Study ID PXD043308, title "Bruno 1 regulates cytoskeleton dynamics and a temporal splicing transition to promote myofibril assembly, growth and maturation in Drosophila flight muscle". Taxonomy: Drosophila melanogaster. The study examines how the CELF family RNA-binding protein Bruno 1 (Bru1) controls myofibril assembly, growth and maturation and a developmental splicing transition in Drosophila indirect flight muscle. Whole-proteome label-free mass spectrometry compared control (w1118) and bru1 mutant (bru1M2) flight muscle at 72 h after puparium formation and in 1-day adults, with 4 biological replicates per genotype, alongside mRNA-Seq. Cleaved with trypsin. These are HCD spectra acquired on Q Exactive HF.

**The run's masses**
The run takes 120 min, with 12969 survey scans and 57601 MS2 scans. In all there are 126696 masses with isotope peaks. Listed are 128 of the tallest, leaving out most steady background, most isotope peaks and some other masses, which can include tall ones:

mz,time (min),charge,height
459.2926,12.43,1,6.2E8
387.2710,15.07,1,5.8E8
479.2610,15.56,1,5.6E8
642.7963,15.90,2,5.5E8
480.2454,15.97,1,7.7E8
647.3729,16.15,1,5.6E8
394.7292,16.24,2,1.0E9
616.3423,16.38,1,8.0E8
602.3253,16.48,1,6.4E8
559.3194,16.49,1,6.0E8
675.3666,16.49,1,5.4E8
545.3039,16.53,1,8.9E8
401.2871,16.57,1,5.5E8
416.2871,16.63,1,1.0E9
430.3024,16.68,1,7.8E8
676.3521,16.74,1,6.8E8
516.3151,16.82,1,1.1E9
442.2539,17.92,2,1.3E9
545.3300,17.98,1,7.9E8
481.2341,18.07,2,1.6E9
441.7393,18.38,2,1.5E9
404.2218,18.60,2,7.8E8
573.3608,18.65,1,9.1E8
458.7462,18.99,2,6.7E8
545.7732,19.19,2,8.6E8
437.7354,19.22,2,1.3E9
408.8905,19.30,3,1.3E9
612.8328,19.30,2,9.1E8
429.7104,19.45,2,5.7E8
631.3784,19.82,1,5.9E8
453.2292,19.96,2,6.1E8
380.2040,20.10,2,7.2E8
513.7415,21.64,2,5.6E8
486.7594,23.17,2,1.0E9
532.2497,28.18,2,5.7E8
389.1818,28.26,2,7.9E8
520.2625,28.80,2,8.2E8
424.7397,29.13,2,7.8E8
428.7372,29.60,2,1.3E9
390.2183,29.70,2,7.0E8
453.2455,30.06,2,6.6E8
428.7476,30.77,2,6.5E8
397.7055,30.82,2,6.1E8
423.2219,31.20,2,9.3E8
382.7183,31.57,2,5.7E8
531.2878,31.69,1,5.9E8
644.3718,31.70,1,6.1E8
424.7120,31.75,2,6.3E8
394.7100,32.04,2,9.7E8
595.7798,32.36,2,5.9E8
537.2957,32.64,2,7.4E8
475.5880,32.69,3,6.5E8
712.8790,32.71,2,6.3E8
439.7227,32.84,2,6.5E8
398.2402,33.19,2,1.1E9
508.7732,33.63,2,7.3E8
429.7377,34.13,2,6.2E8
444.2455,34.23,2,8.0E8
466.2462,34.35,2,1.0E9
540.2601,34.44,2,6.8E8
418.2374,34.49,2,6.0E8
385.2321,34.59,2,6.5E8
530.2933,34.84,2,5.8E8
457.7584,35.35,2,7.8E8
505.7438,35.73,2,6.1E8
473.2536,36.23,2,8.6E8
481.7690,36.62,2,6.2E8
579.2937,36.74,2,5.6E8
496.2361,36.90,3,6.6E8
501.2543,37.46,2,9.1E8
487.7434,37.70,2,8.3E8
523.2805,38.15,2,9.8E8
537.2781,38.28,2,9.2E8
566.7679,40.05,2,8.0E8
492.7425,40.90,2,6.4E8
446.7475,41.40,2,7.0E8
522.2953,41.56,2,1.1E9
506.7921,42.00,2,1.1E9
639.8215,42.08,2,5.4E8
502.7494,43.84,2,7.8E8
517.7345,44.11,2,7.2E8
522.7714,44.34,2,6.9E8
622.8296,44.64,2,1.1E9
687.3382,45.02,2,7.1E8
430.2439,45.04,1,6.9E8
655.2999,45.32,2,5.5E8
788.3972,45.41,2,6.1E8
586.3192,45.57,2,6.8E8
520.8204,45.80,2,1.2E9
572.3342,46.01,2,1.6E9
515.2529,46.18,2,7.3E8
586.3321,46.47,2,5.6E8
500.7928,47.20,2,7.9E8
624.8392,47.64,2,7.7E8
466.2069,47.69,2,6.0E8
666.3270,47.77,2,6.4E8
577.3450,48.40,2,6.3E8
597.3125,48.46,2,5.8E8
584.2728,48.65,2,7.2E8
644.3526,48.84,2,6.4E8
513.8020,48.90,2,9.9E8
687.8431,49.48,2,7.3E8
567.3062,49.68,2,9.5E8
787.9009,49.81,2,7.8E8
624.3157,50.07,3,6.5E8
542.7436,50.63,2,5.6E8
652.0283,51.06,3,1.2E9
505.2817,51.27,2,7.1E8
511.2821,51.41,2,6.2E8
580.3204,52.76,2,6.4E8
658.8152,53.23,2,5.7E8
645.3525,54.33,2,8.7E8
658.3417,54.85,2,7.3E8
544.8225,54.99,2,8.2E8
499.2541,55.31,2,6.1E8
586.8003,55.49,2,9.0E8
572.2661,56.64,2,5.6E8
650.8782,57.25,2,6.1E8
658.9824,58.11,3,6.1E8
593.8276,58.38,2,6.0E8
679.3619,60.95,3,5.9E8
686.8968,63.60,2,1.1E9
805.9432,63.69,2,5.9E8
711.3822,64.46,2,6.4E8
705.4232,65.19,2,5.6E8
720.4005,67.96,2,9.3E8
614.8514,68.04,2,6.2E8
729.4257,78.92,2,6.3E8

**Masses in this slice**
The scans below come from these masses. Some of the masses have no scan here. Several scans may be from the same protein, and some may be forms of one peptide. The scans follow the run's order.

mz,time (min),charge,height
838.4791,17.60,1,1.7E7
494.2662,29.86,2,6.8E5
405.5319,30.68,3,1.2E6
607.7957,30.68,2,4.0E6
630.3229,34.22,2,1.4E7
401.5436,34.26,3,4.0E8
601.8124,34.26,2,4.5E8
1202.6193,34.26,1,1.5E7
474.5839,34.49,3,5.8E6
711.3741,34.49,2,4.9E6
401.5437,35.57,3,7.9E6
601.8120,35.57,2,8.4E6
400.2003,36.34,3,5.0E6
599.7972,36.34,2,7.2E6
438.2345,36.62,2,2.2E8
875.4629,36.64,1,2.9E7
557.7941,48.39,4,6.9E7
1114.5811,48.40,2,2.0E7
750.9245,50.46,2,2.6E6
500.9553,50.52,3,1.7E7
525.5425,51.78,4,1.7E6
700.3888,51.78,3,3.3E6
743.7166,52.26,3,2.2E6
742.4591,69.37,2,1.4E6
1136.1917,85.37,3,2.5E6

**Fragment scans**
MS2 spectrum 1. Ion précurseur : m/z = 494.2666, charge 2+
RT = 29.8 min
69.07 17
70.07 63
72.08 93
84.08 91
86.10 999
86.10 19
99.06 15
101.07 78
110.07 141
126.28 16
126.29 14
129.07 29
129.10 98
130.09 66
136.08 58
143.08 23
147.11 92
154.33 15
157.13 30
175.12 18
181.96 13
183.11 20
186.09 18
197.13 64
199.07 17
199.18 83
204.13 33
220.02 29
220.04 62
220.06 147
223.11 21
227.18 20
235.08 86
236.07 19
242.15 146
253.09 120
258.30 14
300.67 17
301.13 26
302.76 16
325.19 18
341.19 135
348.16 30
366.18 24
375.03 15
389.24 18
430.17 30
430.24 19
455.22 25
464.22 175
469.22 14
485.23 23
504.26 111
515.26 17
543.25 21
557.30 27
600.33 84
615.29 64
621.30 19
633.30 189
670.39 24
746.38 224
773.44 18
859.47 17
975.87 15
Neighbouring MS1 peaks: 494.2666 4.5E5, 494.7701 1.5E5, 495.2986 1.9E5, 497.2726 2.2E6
Interpretation: GAIIEYHGK - near certain, 99%
Protein: Aconitate hydratase, mitochondrial (mAcon1, Q9VIE8)
Annotation: 147.11 (y1 +K) | 204.13 (y2 +G) | 341.19 (y3 +H) | 504.26 (y4 +Y) | 633.30 (y5 +E) | 746.38 (y6 +I) | 859.47 (y7 +I) | 430.24 (y7++) | 129.07 (b2 +GA) | 242.15 (b3 +I) | 129.10 (y1-H2O) | 130.09 (y1-NH3) | 615.29 (y5-H2O) | 101.07 (a2) | 199.18 (int. II-CO) | 227.18 (int. II) | 301.13 (int. YH) | 430.17 (int. EYH) | 543.25 (int. IEYH) | 84.08 (imm(K-NH3)) | 86.10 (imm(L/I)) | 110.07 (imm(H)) | 136.08 (imm(Y))

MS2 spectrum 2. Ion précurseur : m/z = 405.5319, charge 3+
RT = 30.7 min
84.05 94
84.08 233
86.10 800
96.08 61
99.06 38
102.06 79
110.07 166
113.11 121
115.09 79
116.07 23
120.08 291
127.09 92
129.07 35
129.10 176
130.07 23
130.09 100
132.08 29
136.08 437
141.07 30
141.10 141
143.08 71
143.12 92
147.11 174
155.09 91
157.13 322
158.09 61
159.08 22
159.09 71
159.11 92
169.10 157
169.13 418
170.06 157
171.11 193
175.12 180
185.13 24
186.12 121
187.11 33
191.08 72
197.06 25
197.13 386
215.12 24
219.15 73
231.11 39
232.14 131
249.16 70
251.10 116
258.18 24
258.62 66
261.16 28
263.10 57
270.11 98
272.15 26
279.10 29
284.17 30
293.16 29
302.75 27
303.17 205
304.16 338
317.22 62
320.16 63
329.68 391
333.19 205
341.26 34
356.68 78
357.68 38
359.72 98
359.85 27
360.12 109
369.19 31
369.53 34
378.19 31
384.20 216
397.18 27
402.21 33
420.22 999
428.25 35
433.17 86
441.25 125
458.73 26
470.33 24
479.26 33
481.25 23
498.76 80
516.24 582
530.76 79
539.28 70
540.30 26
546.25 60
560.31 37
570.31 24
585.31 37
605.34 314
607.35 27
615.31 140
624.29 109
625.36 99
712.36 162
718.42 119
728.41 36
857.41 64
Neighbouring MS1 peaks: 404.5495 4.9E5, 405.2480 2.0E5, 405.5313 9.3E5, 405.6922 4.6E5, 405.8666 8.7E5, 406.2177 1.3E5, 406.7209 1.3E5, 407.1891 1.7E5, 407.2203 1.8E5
Interpretation: M[Oxidation]ADYLK[Carbamidomethyl]STGR - very likely, 90%
Protein: Aconitate hydratase, mitochondrial (mAcon1, Q9VIE8)
Annotation: 175.12 (y1 +R) | 232.14 (y2 +G) | 333.19 (y3 +T) | 420.22 (y4 +S) | 605.34 (y5 +K[Carbamidomethyl]) | 303.17 (y5++) | 718.42 (y6 +L) | 359.72 (y6++) | 441.25 (y7++ +Y) | 498.76 (y8++ +D) | 158.09 (y1-NH3) | 215.12 (y2-NH3) | 402.21 (y4-H2O) | 270.11 (b3-CH4SO) | 433.17 (b4-CH4SO) | 546.25 (b5-CH4SO) | 191.08 (a2) | 384.20 (parent-CH4SO+++) | 86.10 (imm(L/I)) | 136.08 (imm(Y))

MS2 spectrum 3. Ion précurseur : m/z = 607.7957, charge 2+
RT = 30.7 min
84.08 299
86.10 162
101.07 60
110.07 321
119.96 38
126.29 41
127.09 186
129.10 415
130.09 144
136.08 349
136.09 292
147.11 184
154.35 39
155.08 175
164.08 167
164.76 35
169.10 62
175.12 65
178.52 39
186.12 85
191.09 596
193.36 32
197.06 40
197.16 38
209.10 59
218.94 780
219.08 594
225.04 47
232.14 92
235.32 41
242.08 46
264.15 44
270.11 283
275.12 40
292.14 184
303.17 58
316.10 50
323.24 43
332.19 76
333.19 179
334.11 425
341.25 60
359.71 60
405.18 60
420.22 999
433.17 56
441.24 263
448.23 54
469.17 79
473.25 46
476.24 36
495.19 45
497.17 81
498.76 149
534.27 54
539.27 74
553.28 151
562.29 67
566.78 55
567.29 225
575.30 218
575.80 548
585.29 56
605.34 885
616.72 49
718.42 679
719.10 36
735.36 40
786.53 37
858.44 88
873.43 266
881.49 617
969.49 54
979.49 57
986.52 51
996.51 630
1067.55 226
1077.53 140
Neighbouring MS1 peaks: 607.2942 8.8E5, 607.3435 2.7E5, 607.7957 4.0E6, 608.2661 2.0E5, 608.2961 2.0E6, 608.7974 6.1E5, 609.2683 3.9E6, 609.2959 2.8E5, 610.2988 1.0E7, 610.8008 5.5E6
Same neutral mass as scan 2, at another charge and at about the same time. Recurring here: scan 2's y3, y4, y5, y5++, y6, y6++, y7++ and y8++.
Interpretation: M[Oxidation]ADYLK[Carbamidomethyl]STGR - very likely, 90%
Protein: Aconitate hydratase, mitochondrial (mAcon1, Q9VIE8)
Annotation: 175.12 (y1 +R) | 232.14 (y2 +G) | 333.19 (y3 +T) | 420.22 (y4 +S) | 605.34 (y5 +K[Carbamidomethyl]) | 303.17 (y5++) | 718.42 (y6 +L) | 359.71 (y6++) | 881.49 (y7 +Y) | 441.24 (y7++) | 996.51 (y8 +D) | 498.76 (y8++) | 1067.55 (y9 +A) | 534.27 (y9++) | 219.08 (b2 +M[Oxidation]A) | 334.11 (b3 +D) | 497.17 (b4 +Y) | 979.49 (y8-NH3) | 155.08 (b2-CH4SO) | 270.11 (b3-CH4SO) | 316.10 (b3-H2O) | 433.17 (b4-CH4SO) | 191.09 (a2) | 575.80 (parent-CH4SO++) | 86.10 (imm(L/I)) | 136.08 (imm(Y))

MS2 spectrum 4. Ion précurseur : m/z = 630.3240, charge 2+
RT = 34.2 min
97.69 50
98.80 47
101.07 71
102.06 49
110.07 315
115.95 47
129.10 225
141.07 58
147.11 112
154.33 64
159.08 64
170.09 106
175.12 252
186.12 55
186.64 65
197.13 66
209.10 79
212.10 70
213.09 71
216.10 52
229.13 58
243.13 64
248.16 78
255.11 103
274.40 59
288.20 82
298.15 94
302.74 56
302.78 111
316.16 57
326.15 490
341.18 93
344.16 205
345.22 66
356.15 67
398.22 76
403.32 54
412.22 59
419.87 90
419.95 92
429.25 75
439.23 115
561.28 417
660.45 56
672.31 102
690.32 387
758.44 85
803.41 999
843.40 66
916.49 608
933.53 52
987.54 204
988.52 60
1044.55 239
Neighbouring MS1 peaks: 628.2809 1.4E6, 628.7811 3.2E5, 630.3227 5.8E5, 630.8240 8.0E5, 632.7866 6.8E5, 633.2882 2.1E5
Interpretation: GGTGAIIEYH[Carbamidomethyl]GK - likely, 75%; anything else - long shot, 25%
Protein: Aconitate hydratase, mitochondrial (mAcon1, Q9VIE8), if the peptide is right
Annotation: 147.11 (y1 +K) | 398.22 (y3 +H[Carbamidomethyl]G) | 561.28 (y4 +Y) | 690.32 (y5 +E) | 803.41 (y6 +I) | 916.49 (y7 +I) | 987.54 (y8 +A) | 1044.55 (y9 +G) | 216.10 (b3 +GGT) | 344.16 (b5 +GA) | 129.10 (y1-H2O) | 186.12 (y2-H2O) | 672.31 (y5-H2O) | 255.11 (b4-H2O) | 326.15 (b5-H2O) | 439.23 (b6-H2O) | 316.16 (a5) | 141.07 (int. GT-H2O) | 159.08 (int. GT) | 243.13 (int. IE) | 102.06 (imm(E)) | 110.07 (imm(H))

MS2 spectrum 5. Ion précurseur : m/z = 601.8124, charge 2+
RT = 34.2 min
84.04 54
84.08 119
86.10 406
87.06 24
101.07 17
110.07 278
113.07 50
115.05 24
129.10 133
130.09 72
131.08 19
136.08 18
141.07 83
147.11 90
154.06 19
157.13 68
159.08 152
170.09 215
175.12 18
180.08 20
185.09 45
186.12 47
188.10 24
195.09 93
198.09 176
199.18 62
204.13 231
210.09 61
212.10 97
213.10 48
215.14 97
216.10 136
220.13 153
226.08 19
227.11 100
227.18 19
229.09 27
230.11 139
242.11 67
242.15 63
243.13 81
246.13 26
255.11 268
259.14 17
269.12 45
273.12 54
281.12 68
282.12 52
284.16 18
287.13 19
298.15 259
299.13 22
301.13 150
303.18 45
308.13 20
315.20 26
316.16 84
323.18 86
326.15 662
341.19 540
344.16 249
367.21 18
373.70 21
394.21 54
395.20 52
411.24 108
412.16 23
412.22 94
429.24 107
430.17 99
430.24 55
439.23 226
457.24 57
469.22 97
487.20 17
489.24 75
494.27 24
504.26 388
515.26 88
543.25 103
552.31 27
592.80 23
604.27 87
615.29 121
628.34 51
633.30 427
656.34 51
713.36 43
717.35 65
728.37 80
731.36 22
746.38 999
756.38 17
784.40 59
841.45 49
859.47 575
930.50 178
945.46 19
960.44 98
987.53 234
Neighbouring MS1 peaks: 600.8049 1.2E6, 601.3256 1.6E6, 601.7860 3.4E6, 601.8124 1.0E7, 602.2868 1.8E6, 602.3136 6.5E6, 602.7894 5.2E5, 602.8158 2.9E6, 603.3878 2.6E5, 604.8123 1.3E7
Relative to scan 1, the neutral mass is about 215.09 Da heavier. Shared peaks include that scan's y1, y2, y3, y4, y5, y6, y7 and y7++. Moved by the same mass: that scan's b2 to 344.16 (b5 here), b3 to 457.24 (b6 here).
Interpretation: GGTGAIIEYHGK - near certain, 99%
Protein: Aconitate hydratase, mitochondrial (mAcon1, Q9VIE8)
Annotation: 147.11 (y1 +K) | 204.13 (y2 +G) | 341.19 (y3 +H) | 504.26 (y4 +Y) | 633.30 (y5 +E) | 746.38 (y6 +I) | 373.70 (y6++) | 859.47 (y7 +I) | 430.24 (y7++) | 930.50 (y8 +A) | 987.53 (y9 +G) | 494.27 (y9++) | 115.05 (b2 +GG) | 216.10 (b3 +T) | 273.12 (b4 +G) | 344.16 (b5 +A) | 457.24 (b6 +I) | 129.10 (y1-H2O) | 130.09 (y1-NH3) | 186.12 (y2-H2O) | 323.18 (y3-H2O) | 615.29 (y5-H2O) | 728.37 (y6-H2O) | 198.09 (b3-H2O) | 255.11 (b4-H2O) | 326.15 (b5-H2O) | 439.23 (b6-H2O) | 552.31 (b7-H2O) | 87.06 (a2) | 188.10 (a3) | 316.16 (a5) | 429.24 (a6) | 592.80 (parent-H2O++) | 131.08 (int. GT-CO) | 141.07 (int. GT-H2O) | 159.08 (int. GT) | 195.09 (int. HG) | 199.18 (int. II-CO) | 212.10 (int. TGA-H2O) | 215.14 (int. IE-CO) | 227.18 (int. II) | 230.11 (int. TGA) | 242.15 (int. GAI) | 243.13 (int. IE) | 287.13 (int. GTGA) | 301.13 (int. YH) | 412.16 (int. EYH-H2O) | 430.17 (int. EYH) | 487.20 (int. EYHG) | 543.25 (int. IEYH) | 84.04 (imm(E-H2O)) | 84.08 (imm(K-NH3)) | 86.10 (imm(L/I)) | 110.07 (imm(H)) | 136.08 (imm(Y))

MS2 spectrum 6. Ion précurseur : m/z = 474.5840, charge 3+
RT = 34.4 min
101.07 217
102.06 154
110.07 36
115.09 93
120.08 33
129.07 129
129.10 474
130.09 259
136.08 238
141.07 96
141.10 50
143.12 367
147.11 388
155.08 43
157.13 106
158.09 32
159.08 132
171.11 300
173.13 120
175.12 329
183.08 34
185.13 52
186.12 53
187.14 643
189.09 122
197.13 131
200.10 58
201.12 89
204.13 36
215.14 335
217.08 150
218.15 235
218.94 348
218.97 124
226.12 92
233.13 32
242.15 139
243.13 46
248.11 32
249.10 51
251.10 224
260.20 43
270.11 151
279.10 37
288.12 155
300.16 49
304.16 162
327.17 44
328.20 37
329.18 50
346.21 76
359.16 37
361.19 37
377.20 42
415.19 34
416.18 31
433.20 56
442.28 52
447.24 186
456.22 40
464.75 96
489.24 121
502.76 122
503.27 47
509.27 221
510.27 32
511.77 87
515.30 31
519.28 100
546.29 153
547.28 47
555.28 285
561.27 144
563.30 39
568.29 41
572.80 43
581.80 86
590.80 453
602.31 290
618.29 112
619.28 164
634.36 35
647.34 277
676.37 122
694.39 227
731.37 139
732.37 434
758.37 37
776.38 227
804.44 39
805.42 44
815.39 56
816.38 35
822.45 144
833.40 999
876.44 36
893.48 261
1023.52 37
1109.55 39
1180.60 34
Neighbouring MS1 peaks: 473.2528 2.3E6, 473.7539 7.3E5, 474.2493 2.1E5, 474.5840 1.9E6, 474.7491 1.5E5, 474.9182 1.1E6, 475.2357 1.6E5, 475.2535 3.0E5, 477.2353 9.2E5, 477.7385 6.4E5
Interpretation: AGIASEAQK[Carbamidomethyl]YQAK - very likely, 90%
Protein: Aconitate hydratase, mitochondrial (mAcon1, Q9VIE8)
Annotation: 147.11 (y1 +K) | 218.15 (y2 +A) | 346.21 (y3 +Q) | 509.27 (y4 +Y) | 694.39 (y5 +K[Carbamidomethyl]) | 822.45 (y6 +Q) | 893.48 (y7 +A) | 447.24 (y7++) | 511.77 (y8++ +E) | 1109.55 (y9 +S) | 555.28 (y9++) | 1180.60 (y10 +A) | 590.80 (y10++) | 647.34 (y11++ +I) | 129.07 (b2 +AG) | 242.15 (b3 +I) | 129.10 (y1-H2O) | 130.09 (y1-NH3) | 201.12 (y2-NH3) | 328.20 (y3-H2O) | 329.18 (y3-NH3) | 805.42 (y6-NH3) | 502.76 (y8-H2O++) | 581.80 (y10-H2O++) | 101.07 (a2) | 270.11 (int. ASE-H2O) | 288.12 (int. ASE) | 359.16 (int. ASEA) | 102.06 (imm(E)) | 136.08 (imm(Y))

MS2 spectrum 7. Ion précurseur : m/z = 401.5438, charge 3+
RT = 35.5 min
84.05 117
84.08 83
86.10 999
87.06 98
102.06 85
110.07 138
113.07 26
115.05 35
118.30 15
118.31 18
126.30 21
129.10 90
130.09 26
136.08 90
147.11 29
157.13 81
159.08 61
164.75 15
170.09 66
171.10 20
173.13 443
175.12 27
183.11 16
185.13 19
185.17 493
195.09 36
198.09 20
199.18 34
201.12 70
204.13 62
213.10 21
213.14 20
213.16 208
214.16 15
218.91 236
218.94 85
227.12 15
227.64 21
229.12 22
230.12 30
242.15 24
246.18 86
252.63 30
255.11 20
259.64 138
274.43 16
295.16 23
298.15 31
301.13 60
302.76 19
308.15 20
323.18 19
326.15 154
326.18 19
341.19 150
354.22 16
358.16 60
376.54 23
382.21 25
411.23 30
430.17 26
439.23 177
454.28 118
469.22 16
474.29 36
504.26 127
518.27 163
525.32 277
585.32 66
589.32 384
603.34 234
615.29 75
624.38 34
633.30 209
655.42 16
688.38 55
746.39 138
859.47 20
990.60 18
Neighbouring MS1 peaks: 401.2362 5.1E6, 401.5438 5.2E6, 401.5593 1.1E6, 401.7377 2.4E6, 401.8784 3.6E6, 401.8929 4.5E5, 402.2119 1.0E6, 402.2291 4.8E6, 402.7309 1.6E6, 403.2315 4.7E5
The same neutral mass as scan 5, in a different charge state. The peaks in common include that scan's b2, y1, y2, y3, y4, y5, y6 and y7.
Interpretation: GGTGAIIEYHGK - near certain, 99%
Protein: Aconitate hydratase, mitochondrial (mAcon1, Q9VIE8)
Annotation: 147.11 (y1 +K) | 204.13 (y2 +G) | 341.19 (y3 +H) | 171.10 (y3++) | 504.26 (y4 +Y) | 252.63 (y4++) | 633.30 (y5 +E) | 746.39 (y6 +I) | 859.47 (y7 +I) | 115.05 (b2 +GG) | 129.10 (y1-H2O) | 130.09 (y1-NH3) | 615.29 (y5-H2O) | 308.15 (y5-H2O++) | 198.09 (b3-H2O) | 255.11 (b4-H2O) | 326.15 (b5-H2O) | 439.23 (b6-H2O) | 87.06 (a2) | 230.12 (int. TGA) | 242.15 (int. GAI) | 430.17 (int. EYH) | 84.05 (imm(E-H2O)) | 84.08 (imm(K-NH3)) | 86.10 (imm(L/I)) | 102.06 (imm(E)) | 110.07 (imm(H)) | 136.08 (imm(Y))

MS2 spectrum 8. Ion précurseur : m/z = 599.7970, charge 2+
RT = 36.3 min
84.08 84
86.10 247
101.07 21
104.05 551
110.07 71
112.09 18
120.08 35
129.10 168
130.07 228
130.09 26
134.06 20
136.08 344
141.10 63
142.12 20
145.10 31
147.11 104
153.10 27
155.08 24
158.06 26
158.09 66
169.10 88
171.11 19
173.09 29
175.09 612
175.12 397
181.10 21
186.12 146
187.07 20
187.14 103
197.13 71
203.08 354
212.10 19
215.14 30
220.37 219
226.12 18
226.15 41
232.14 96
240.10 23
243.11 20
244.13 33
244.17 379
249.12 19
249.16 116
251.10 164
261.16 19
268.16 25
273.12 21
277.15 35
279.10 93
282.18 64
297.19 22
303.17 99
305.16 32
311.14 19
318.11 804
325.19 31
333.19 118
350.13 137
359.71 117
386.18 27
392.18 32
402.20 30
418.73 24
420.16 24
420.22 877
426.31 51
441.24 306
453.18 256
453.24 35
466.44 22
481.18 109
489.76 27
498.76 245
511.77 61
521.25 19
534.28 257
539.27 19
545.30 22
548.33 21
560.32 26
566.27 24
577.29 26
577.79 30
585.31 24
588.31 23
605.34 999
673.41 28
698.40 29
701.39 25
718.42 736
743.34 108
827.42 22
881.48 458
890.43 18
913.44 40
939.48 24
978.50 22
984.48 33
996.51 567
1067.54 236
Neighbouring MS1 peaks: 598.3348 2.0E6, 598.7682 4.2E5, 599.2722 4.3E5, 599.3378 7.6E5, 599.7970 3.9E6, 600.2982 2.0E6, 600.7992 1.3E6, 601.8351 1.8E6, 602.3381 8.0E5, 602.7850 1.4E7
Compared with scan 2, the neutral mass is about 15.99 Da lighter. The peaks in common include scan 2's y3, y4, y5, y5++, y6, y6++, y7++ and y8++.
Interpretation: MADYLK[Carbamidomethyl]STGR - very likely, 90%
Protein: Aconitate hydratase, mitochondrial (mAcon1, Q9VIE8)
Annotation: 175.12 (y1 +R) | 232.14 (y2 +G) | 333.19 (y3 +T) | 420.22 (y4 +S) | 605.34 (y5 +K[Carbamidomethyl]) | 303.17 (y5++) | 718.42 (y6 +L) | 359.71 (y6++) | 881.48 (y7 +Y) | 441.24 (y7++) | 996.51 (y8 +D) | 498.76 (y8++) | 1067.54 (y9 +A) | 534.28 (y9++) | 203.08 (b2 +MA) | 318.11 (b3 +D) | 481.18 (b4 +Y) | 158.09 (y1-NH3) | 588.31 (y5-NH3) | 701.39 (y6-NH3) | 978.50 (y8-H2O) | 489.76 (y8-H2O++) | 175.09 (a2) | 453.18 (a4) | 187.07 (int. AD) | 249.16 (int. YL-CO) | 251.10 (int. DY-CO) | 277.15 (int. YL) | 279.10 (int. DY) | 350.13 (int. ADY) | 392.18 (int. DYL) | 86.10 (imm(L/I)) | 104.05 (imm(M)) | 112.09 (imm(R-NH3)) | 136.08 (imm(Y))

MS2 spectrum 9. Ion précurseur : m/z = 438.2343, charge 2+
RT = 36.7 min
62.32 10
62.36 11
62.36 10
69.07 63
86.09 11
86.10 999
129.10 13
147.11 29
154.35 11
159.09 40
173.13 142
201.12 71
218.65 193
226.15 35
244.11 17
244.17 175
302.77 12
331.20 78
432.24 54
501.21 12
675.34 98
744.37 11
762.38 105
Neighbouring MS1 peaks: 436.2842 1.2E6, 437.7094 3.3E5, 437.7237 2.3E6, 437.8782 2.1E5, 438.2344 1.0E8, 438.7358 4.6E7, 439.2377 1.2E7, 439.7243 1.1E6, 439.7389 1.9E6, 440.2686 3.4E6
Interpretation: ISGWTSPK - near certain, 99%
Protein: Aconitate hydratase, mitochondrial (mAcon1, Q9VIE8)
Annotation: 147.11 (y1 +K) | 244.17 (y2 +P) | 331.20 (y3 +S) | 432.24 (y4 +T) | 675.34 (y6 +GW) | 762.38 (y7 +S) | 201.12 (b2 +IS) | 129.10 (y1-H2O) | 226.15 (y2-H2O) | 744.37 (y7-H2O) | 173.13 (a2) | 244.11 (int. GW) | 86.10 (imm(L/I)) | 159.09 (imm(W))

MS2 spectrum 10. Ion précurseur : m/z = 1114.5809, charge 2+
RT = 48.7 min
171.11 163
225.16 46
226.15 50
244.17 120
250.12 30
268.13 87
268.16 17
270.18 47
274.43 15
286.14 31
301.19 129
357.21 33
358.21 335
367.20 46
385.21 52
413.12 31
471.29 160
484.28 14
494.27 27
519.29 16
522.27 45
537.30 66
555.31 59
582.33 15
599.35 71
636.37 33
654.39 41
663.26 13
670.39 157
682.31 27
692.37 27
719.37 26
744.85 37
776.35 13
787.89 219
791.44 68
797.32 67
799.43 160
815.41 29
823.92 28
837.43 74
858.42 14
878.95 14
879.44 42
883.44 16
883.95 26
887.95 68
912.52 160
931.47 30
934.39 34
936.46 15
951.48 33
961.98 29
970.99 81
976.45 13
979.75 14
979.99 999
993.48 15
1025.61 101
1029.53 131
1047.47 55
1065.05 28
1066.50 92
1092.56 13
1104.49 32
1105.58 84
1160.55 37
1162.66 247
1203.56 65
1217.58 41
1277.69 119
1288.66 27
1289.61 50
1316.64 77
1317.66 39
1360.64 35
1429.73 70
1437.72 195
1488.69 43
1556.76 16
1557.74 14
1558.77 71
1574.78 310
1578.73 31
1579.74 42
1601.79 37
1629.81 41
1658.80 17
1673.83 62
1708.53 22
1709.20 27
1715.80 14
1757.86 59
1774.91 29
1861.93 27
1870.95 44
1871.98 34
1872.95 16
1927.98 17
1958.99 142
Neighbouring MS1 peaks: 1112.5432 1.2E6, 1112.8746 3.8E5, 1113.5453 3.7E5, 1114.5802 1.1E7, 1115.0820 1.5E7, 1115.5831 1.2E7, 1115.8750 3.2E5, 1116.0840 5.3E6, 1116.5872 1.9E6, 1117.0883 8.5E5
Interpretation: VAVPSTVHC[Carbamidomethyl]DHLIEAQIGGPK - near certain, 99%
Protein: Aconitate hydratase, mitochondrial (mAcon1, Q9VIE8)
Annotation: 244.17 (y2 +PK) | 301.19 (y3 +G) | 358.21 (y4 +G) | 471.29 (y5 +I) | 599.35 (y6 +Q) | 670.39 (y7 +A) | 799.43 (y8 +E) | 912.52 (y9 +I) | 1025.61 (y10 +L) | 1162.66 (y11 +H) | 1277.69 (y12 +D) | 1437.72 (y13 +C[Carbamidomethyl]) | 719.37 (y13++) | 1574.78 (y14 +H) | 787.89 (y14++) | 1673.83 (y15 +V) | 837.43 (y15++) | 1774.91 (y16 +T) | 887.95 (y16++) | 1861.93 (y17 +S) | 931.47 (y17++) | 1958.99 (y18 +P) | 979.99 (y18++) | 1029.53 (y19++ +V) | 1065.05 (y20++ +A) | 171.11 (b2 +VA) | 270.18 (b3 +V) | 555.31 (b6 +PST) | 654.39 (b7 +V) | 791.44 (b8 +H) | 951.48 (b9 +C[Carbamidomethyl]) | 1066.50 (b10 +D) | 1203.56 (b11 +H) | 1316.64 (b12 +L) | 1429.73 (b13 +I) | 1558.77 (b14 +E) | 1629.81 (b15 +A) | 815.41 (b15++) | 1757.86 (b16 +Q) | 879.44 (b16++) | 1870.95 (b17 +I) | 1927.98 (b18 +G) | 226.15 (y2-H2O) | 582.33 (y6-NH3) | 1556.76 (y14-H2O) | 1557.74 (y14-NH3) | 878.95 (y16-H2O++) | 970.99 (y18-H2O++) | 537.30 (b6-H2O) | 636.37 (b7-H2O) | 1105.58 (parent-H2O++) | 268.13 (int. PST-H2O) | 286.14 (int. PST) | 385.21 (int. VPST) | 413.12 (int. HC[Carbamidomethyl]D) | 522.27 (int. PSTVH)

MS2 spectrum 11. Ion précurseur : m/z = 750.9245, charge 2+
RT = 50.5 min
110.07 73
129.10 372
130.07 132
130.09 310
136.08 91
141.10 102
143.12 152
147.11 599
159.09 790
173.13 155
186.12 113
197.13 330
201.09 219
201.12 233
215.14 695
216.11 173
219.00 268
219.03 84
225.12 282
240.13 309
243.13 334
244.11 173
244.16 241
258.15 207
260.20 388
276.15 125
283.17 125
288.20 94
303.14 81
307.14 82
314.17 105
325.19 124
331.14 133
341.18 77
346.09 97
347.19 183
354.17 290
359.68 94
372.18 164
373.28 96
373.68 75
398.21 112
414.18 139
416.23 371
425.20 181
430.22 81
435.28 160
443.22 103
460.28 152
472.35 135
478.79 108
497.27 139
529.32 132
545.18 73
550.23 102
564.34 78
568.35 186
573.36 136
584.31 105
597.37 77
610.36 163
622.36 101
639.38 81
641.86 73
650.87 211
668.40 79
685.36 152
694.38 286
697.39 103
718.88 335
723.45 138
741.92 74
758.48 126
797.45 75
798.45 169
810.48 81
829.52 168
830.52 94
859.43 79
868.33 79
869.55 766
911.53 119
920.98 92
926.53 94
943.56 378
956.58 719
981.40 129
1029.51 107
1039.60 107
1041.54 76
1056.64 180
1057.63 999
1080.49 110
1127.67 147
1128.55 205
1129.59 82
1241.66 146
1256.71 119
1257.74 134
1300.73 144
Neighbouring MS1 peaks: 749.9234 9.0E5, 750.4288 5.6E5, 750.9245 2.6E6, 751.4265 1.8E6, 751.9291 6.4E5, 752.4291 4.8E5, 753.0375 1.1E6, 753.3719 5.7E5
Relative to scan 9, the neutral mass is about 625.38 Da heavier. Shared peaks include that scan's b2 and y1. Moved by the same mass: that scan's y2 to 869.55 (y7 here), y3 to 956.58 (y8 here), y4 to 1057.63 (y9 here), y6 to 1300.73 (y11 here).
Interpretation: ISGWTSPK[Carbamidomethyl]DVILK - likely, 70%; anything else - long shot, 30%
Protein: Aconitate hydratase, mitochondrial (mAcon1, Q9VIE8), if the peptide is right
Annotation: 147.11 (y1 +K) | 260.20 (y2 +L) | 373.28 (y3 +I) | 472.35 (y4 +V) | 869.55 (y7 +PK[Carbamidomethyl]D) | 435.28 (y7++) | 956.58 (y8 +S) | 478.79 (y8++) | 1057.63 (y9 +T) | 529.32 (y9++) | 622.36 (y10++ +W) | 1300.73 (y11 +G) | 650.87 (y11++) | 694.38 (y12++ +S) | 201.12 (b2 +IS) | 258.15 (b3 +G) | 1029.51 (b9) | 1241.66 (b11 +VI) | 129.10 (y1-H2O) | 130.09 (y1-NH3) | 641.86 (y11-H2O++) | 240.13 (b3-H2O) | 173.13 (a2) | 741.92 (parent-H2O++) | 283.17 (int. PK[Carbamidomethyl]) | 331.14 (int. SGW) | 497.27 (int. PK[Carbamidomethyl]DV) | 610.36 (int. PK[Carbamidomethyl]DVI) | 159.09 (imm(W))

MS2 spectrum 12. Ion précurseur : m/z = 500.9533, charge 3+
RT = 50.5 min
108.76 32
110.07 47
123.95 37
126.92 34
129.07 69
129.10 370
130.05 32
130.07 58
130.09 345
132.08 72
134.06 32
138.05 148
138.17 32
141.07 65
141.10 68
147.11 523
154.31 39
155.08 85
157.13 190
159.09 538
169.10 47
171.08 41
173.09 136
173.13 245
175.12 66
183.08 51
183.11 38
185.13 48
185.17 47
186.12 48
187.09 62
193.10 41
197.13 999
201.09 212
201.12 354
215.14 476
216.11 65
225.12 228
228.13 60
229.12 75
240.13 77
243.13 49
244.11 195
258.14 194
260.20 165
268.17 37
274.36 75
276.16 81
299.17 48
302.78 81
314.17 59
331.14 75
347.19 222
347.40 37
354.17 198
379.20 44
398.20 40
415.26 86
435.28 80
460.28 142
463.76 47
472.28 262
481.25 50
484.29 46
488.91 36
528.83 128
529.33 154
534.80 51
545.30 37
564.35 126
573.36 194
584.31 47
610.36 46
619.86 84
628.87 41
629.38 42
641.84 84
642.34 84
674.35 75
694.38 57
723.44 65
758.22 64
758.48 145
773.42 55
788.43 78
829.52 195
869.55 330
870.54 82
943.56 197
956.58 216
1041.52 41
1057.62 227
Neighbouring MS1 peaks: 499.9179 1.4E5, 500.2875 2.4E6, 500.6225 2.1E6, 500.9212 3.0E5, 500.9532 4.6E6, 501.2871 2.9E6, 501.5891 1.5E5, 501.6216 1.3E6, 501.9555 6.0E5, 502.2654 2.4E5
Compared with scan 9, this peptide measures about 625.38 Da heavier. Shared peaks include that scan's b2 and y1. Moved by the same mass: scan 9's y2 to 869.55 (y7 here), y3 to 956.58 (y8 here), y4 to 1057.62 (y9 here).
Interpretation: ISGWTSPK[Carbamidomethyl]DVILK - likely, 70%; anything else - long shot, 30%
Protein: Aconitate hydratase, mitochondrial (mAcon1, Q9VIE8), if the peptide is right
Annotation: 147.11 (y1 +K) | 260.20 (y2 +L) | 869.55 (y7) | 435.28 (y7++) | 956.58 (y8 +S) | 1057.62 (y9 +T) | 694.38 (y12++ +SGW) | 201.12 (b2 +IS) | 258.14 (b3 +G) | 129.10 (y1-H2O) | 130.09 (y1-NH3) | 183.11 (b2-H2O) | 240.13 (b3-H2O) | 173.13 (a2) | 331.14 (int. SGW) | 398.20 (int. PK[Carbamidomethyl]D) | 610.36 (int. PK[Carbamidomethyl]DVI) | 159.09 (imm(W))

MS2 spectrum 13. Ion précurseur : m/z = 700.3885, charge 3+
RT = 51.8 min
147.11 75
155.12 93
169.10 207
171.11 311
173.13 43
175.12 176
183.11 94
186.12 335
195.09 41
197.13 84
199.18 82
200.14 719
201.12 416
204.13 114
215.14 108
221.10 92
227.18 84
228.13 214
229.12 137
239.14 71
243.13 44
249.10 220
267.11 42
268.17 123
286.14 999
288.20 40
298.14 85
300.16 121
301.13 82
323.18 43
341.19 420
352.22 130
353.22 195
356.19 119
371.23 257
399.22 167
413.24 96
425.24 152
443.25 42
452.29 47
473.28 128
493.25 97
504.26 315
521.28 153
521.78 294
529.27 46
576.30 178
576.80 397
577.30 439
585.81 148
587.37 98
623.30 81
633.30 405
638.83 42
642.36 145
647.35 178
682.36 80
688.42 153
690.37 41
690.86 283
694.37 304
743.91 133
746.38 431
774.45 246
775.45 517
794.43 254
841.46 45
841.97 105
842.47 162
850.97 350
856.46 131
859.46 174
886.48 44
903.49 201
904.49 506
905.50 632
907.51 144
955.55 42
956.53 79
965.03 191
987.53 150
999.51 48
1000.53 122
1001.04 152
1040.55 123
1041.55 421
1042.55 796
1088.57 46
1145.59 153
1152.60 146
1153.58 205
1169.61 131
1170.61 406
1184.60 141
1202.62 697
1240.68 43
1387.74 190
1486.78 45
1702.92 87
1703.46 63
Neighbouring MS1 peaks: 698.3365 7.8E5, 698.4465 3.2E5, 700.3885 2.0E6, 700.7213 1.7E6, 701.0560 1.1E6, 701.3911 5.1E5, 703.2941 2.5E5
Relative to scan 5, the neutral mass is about 896.53 Da heavier. Recurring here: scan 5's y1, y2, y3, y4, y5, y6, y7 and y9. Moved by the same mass: that scan's b5 to 1240.68 (b13 here).
Interpretation: VADILTVK[Carbamidomethyl]GGTGAIIEYHGK - very likely, 90%
Protein: Aconitate hydratase, mitochondrial (mAcon1, Q9VIE8)
Annotation: 147.11 (y1 +K) | 204.13 (y2 +G) | 341.19 (y3 +H) | 504.26 (y4 +Y) | 633.30 (y5 +E) | 746.38 (y6 +I) | 859.46 (y7 +I) | 987.53 (y9 +GA) | 1088.57 (y10 +T) | 1145.59 (y11 +G) | 1202.62 (y12 +G) | 1387.74 (y13 +K[Carbamidomethyl]) | 694.37 (y13++) | 743.91 (y14++ +V) | 794.43 (y15++ +T) | 850.97 (y16++ +L) | 907.51 (y17++ +I) | 965.03 (y18++ +D) | 171.11 (b2 +VA) | 286.14 (b3 +D) | 399.22 (b4 +I) | 1240.68 (b13) | 186.12 (y2-H2O) | 323.18 (y3-H2O) | 841.46 (y7-H2O) | 1184.60 (y12-H2O) | 841.97 (y16-H2O++) | 842.47 (y16-NH3++) | 371.23 (a4) | 300.16 (int. ADI) | 413.24 (int. ADIL) | 443.25 (int. DILT)

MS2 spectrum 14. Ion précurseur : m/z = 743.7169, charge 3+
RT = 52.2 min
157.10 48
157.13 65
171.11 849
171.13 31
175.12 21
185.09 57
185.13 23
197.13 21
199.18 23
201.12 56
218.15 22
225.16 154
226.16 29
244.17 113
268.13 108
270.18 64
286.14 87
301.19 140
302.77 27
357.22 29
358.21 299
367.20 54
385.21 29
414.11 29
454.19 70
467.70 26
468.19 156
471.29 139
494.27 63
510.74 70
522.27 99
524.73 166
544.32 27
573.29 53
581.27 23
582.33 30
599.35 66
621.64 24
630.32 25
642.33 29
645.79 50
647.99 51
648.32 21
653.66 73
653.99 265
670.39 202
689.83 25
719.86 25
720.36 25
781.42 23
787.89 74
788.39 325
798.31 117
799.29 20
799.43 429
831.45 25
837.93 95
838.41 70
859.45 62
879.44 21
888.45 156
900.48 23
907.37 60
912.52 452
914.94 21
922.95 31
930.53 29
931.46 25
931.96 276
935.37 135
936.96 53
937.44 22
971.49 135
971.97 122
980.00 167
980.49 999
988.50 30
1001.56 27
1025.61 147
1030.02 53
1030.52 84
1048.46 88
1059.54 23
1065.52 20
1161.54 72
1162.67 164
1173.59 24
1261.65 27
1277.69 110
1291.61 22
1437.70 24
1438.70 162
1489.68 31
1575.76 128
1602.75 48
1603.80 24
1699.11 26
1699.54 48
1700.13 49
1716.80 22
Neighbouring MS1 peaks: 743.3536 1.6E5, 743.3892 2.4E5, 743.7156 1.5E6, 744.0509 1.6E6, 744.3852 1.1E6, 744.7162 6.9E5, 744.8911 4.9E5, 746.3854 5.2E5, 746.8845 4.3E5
Interpretation: unidentified

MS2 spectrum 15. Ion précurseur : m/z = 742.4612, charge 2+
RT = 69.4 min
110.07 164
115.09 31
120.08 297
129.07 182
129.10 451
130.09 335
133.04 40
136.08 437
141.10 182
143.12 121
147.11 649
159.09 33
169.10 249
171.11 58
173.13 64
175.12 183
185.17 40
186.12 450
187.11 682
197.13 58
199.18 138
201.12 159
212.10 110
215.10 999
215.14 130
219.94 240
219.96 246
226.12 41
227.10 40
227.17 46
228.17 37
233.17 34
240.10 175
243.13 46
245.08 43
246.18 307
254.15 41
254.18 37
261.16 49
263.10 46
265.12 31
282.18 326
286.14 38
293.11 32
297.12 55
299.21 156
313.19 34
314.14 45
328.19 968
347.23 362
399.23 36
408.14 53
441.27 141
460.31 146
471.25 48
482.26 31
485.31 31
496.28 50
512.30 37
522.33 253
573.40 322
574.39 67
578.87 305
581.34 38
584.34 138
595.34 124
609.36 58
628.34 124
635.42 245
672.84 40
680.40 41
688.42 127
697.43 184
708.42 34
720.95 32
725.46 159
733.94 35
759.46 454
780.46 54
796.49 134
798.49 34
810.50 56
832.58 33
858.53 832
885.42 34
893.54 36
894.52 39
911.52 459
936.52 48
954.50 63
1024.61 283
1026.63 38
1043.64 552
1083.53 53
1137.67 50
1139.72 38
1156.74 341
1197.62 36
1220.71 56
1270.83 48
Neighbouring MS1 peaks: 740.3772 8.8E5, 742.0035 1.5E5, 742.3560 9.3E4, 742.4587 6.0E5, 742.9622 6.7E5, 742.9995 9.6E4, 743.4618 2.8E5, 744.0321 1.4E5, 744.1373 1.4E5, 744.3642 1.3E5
Interpretation: DVILK[Carbamidomethyl]VADILTVK - very likely, 90%
Protein: Aconitate hydratase, mitochondrial (mAcon1, Q9VIE8)
Annotation: 147.11 (y1 +K) | 246.18 (y2 +V) | 347.23 (y3 +T) | 460.31 (y4 +L) | 573.40 (y5 +I) | 688.42 (y6 +D) | 759.46 (y7 +A) | 858.53 (y8 +V) | 1043.64 (y9 +K[Carbamidomethyl]) | 522.33 (y9++) | 1156.74 (y10 +L) | 578.87 (y10++) | 635.42 (y11++ +I) | 215.10 (b2 +DV) | 328.19 (b3 +I) | 441.27 (b4 +L) | 725.46 (b6 +K[Carbamidomethyl]V) | 796.49 (b7 +A) | 911.52 (b8 +D) | 1024.61 (b9 +I) | 129.10 (y1-H2O) | 130.09 (y1-NH3) | 228.17 (y2-H2O) | 1026.63 (y9-NH3) | 1139.72 (y10-NH3) | 609.36 (b5-NH3) | 708.42 (b6-NH3) | 1220.71 (b11-H2O) | 187.11 (a2) | 733.94 (parent-NH3++) | 143.12 (int. VA-CO) | 171.11 (int. VA) | 173.13 (int. TV-CO) | 197.13 (int. LT-H2O) | 199.18 (int. IL-CO) | 201.12 (int. TV) | 215.14 (int. LT) | 227.17 (int. IL) | 286.14 (int. VAD) | 299.21 (int. LK[Carbamidomethyl]) | 399.23 (int. VADI)

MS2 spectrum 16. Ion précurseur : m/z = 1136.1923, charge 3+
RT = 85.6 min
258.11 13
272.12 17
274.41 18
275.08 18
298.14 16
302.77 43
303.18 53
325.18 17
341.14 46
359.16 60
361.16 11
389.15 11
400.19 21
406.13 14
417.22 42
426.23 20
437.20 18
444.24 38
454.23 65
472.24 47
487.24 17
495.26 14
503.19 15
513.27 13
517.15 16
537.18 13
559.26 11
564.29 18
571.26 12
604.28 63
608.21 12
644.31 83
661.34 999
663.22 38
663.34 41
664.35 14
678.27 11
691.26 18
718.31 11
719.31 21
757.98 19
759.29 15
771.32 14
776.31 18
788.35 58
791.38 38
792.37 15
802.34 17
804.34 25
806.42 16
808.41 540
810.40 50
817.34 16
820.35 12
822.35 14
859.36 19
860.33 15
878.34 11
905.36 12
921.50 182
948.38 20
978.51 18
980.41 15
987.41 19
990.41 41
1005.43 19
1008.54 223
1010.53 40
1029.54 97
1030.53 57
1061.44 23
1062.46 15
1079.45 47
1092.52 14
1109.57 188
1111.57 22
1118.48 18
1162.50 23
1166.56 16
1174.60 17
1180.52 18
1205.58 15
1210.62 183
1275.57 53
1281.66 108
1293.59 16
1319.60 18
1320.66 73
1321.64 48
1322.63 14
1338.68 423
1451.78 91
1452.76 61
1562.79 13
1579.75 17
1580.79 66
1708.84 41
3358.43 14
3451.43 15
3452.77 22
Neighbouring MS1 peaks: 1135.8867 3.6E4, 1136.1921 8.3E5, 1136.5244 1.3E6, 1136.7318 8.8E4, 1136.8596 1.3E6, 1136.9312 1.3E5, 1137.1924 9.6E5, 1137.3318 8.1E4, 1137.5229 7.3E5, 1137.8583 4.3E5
Interpretation: GVDSISC[Carbamidomethyl]TGMATIC[Carbamidomethyl]NMGAEIGATTSLFPFNQR - near certain, 99%
Protein: Aconitate hydratase, mitochondrial (mAcon1, Q9VIE8)
Annotation: 303.18 (y2 +QR) | 417.22 (y3 +N) | 564.29 (y4 +F) | 661.34 (y5 +P) | 808.41 (y6 +F) | 921.50 (y7 +L) | 1008.54 (y8 +S) | 1109.57 (y9 +T) | 1210.62 (y10 +T) | 1281.66 (y11 +A) | 1338.68 (y12 +G) | 1451.78 (y13 +I) | 1580.79 (y14 +E) | 1708.84 (y16 +GA) | 272.12 (b3 +GVD) | 359.16 (b4 +S) | 472.24 (b5 +I) | 559.26 (b6 +S) | 719.31 (b7 +C[Carbamidomethyl]) | 820.35 (b8 +T) | 1079.45 (b11 +GMA) | 1293.59 (b13 +TI) | 400.19 (y3-NH3) | 644.31 (y5-NH3) | 791.38 (y6-NH3) | 1320.66 (y12-H2O) | 1321.64 (y12-NH3) | 1562.79 (y14-H2O) | 341.14 (b4-H2O) | 454.23 (b5-H2O) | 802.34 (b8-H2O) | 859.36 (b9-H2O) | 990.41 (b10-H2O) | 1061.44 (b11-H2O) | 1162.50 (b12-H2O) | 1275.57 (b13-H2O) | 444.24 (a5) | 258.11 (int. GAE) | 275.08 (int. C[Carbamidomethyl]N) | 361.16 (int. ISC[Carbamidomethyl]) | 389.15 (int. MGAE)

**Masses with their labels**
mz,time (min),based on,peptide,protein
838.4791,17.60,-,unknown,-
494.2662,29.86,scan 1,GAIIEYHGK,mAcon1
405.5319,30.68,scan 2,M[Oxidation]ADYLK[Carbamidomethyl]STGR,mAcon1
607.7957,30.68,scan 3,M[Oxidation]ADYLK[Carbamidomethyl]STGR,mAcon1
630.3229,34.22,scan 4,GGTGAIIEYH[Carbamidomethyl]GK (uncertain),"mAcon1, if the peptide is right"
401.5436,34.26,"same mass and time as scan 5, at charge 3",GGTGAIIEYHGK,mAcon1
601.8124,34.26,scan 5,GGTGAIIEYHGK,mAcon1
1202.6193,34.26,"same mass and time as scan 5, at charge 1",GGTGAIIEYHGK,mAcon1
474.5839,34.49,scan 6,AGIASEAQK[Carbamidomethyl]YQAK,mAcon1
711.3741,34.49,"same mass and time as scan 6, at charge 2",AGIASEAQK[Carbamidomethyl]YQAK,mAcon1
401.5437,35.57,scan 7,GGTGAIIEYHGK,mAcon1
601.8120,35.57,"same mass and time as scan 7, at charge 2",GGTGAIIEYHGK,mAcon1
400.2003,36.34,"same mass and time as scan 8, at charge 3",MADYLK[Carbamidomethyl]STGR,mAcon1
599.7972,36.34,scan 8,MADYLK[Carbamidomethyl]STGR,mAcon1
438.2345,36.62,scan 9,ISGWTSPK,mAcon1
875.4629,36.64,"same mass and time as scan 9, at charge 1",ISGWTSPK,mAcon1
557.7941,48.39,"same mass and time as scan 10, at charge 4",VAVPSTVHC[Carbamidomethyl]DHLIEAQIGGPK,mAcon1
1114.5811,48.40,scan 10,VAVPSTVHC[Carbamidomethyl]DHLIEAQIGGPK,mAcon1
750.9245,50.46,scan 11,ISGWTSPK[Carbamidomethyl]DVILK (uncertain),"mAcon1, if the peptide is right"
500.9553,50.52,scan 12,ISGWTSPK[Carbamidomethyl]DVILK (uncertain),"mAcon1, if the peptide is right"
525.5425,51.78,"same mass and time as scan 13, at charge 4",VADILTVK[Carbamidomethyl]GGTGAIIEYHGK,mAcon1
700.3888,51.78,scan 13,VADILTVK[Carbamidomethyl]GGTGAIIEYHGK,mAcon1
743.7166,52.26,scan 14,unknown,-
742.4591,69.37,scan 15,DVILK[Carbamidomethyl]VADILTVK,mAcon1
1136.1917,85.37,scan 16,GVDSISC[Carbamidomethyl]TGMATIC[Carbamidomethyl]NMGAEIGATTSLFPFNQR,mAcon1

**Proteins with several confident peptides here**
- Scans 1, 2, 3, 5, 6, 7, 8, 9, 10, 13, 15 and 16: 9 peptides of Aconitate hydratase, mitochondrial (mAcon1, Q9VIE8). These scans cover residues 125-145 and 245-332 of its 787 residues. Scans 4, 11 and 12 may belong here too.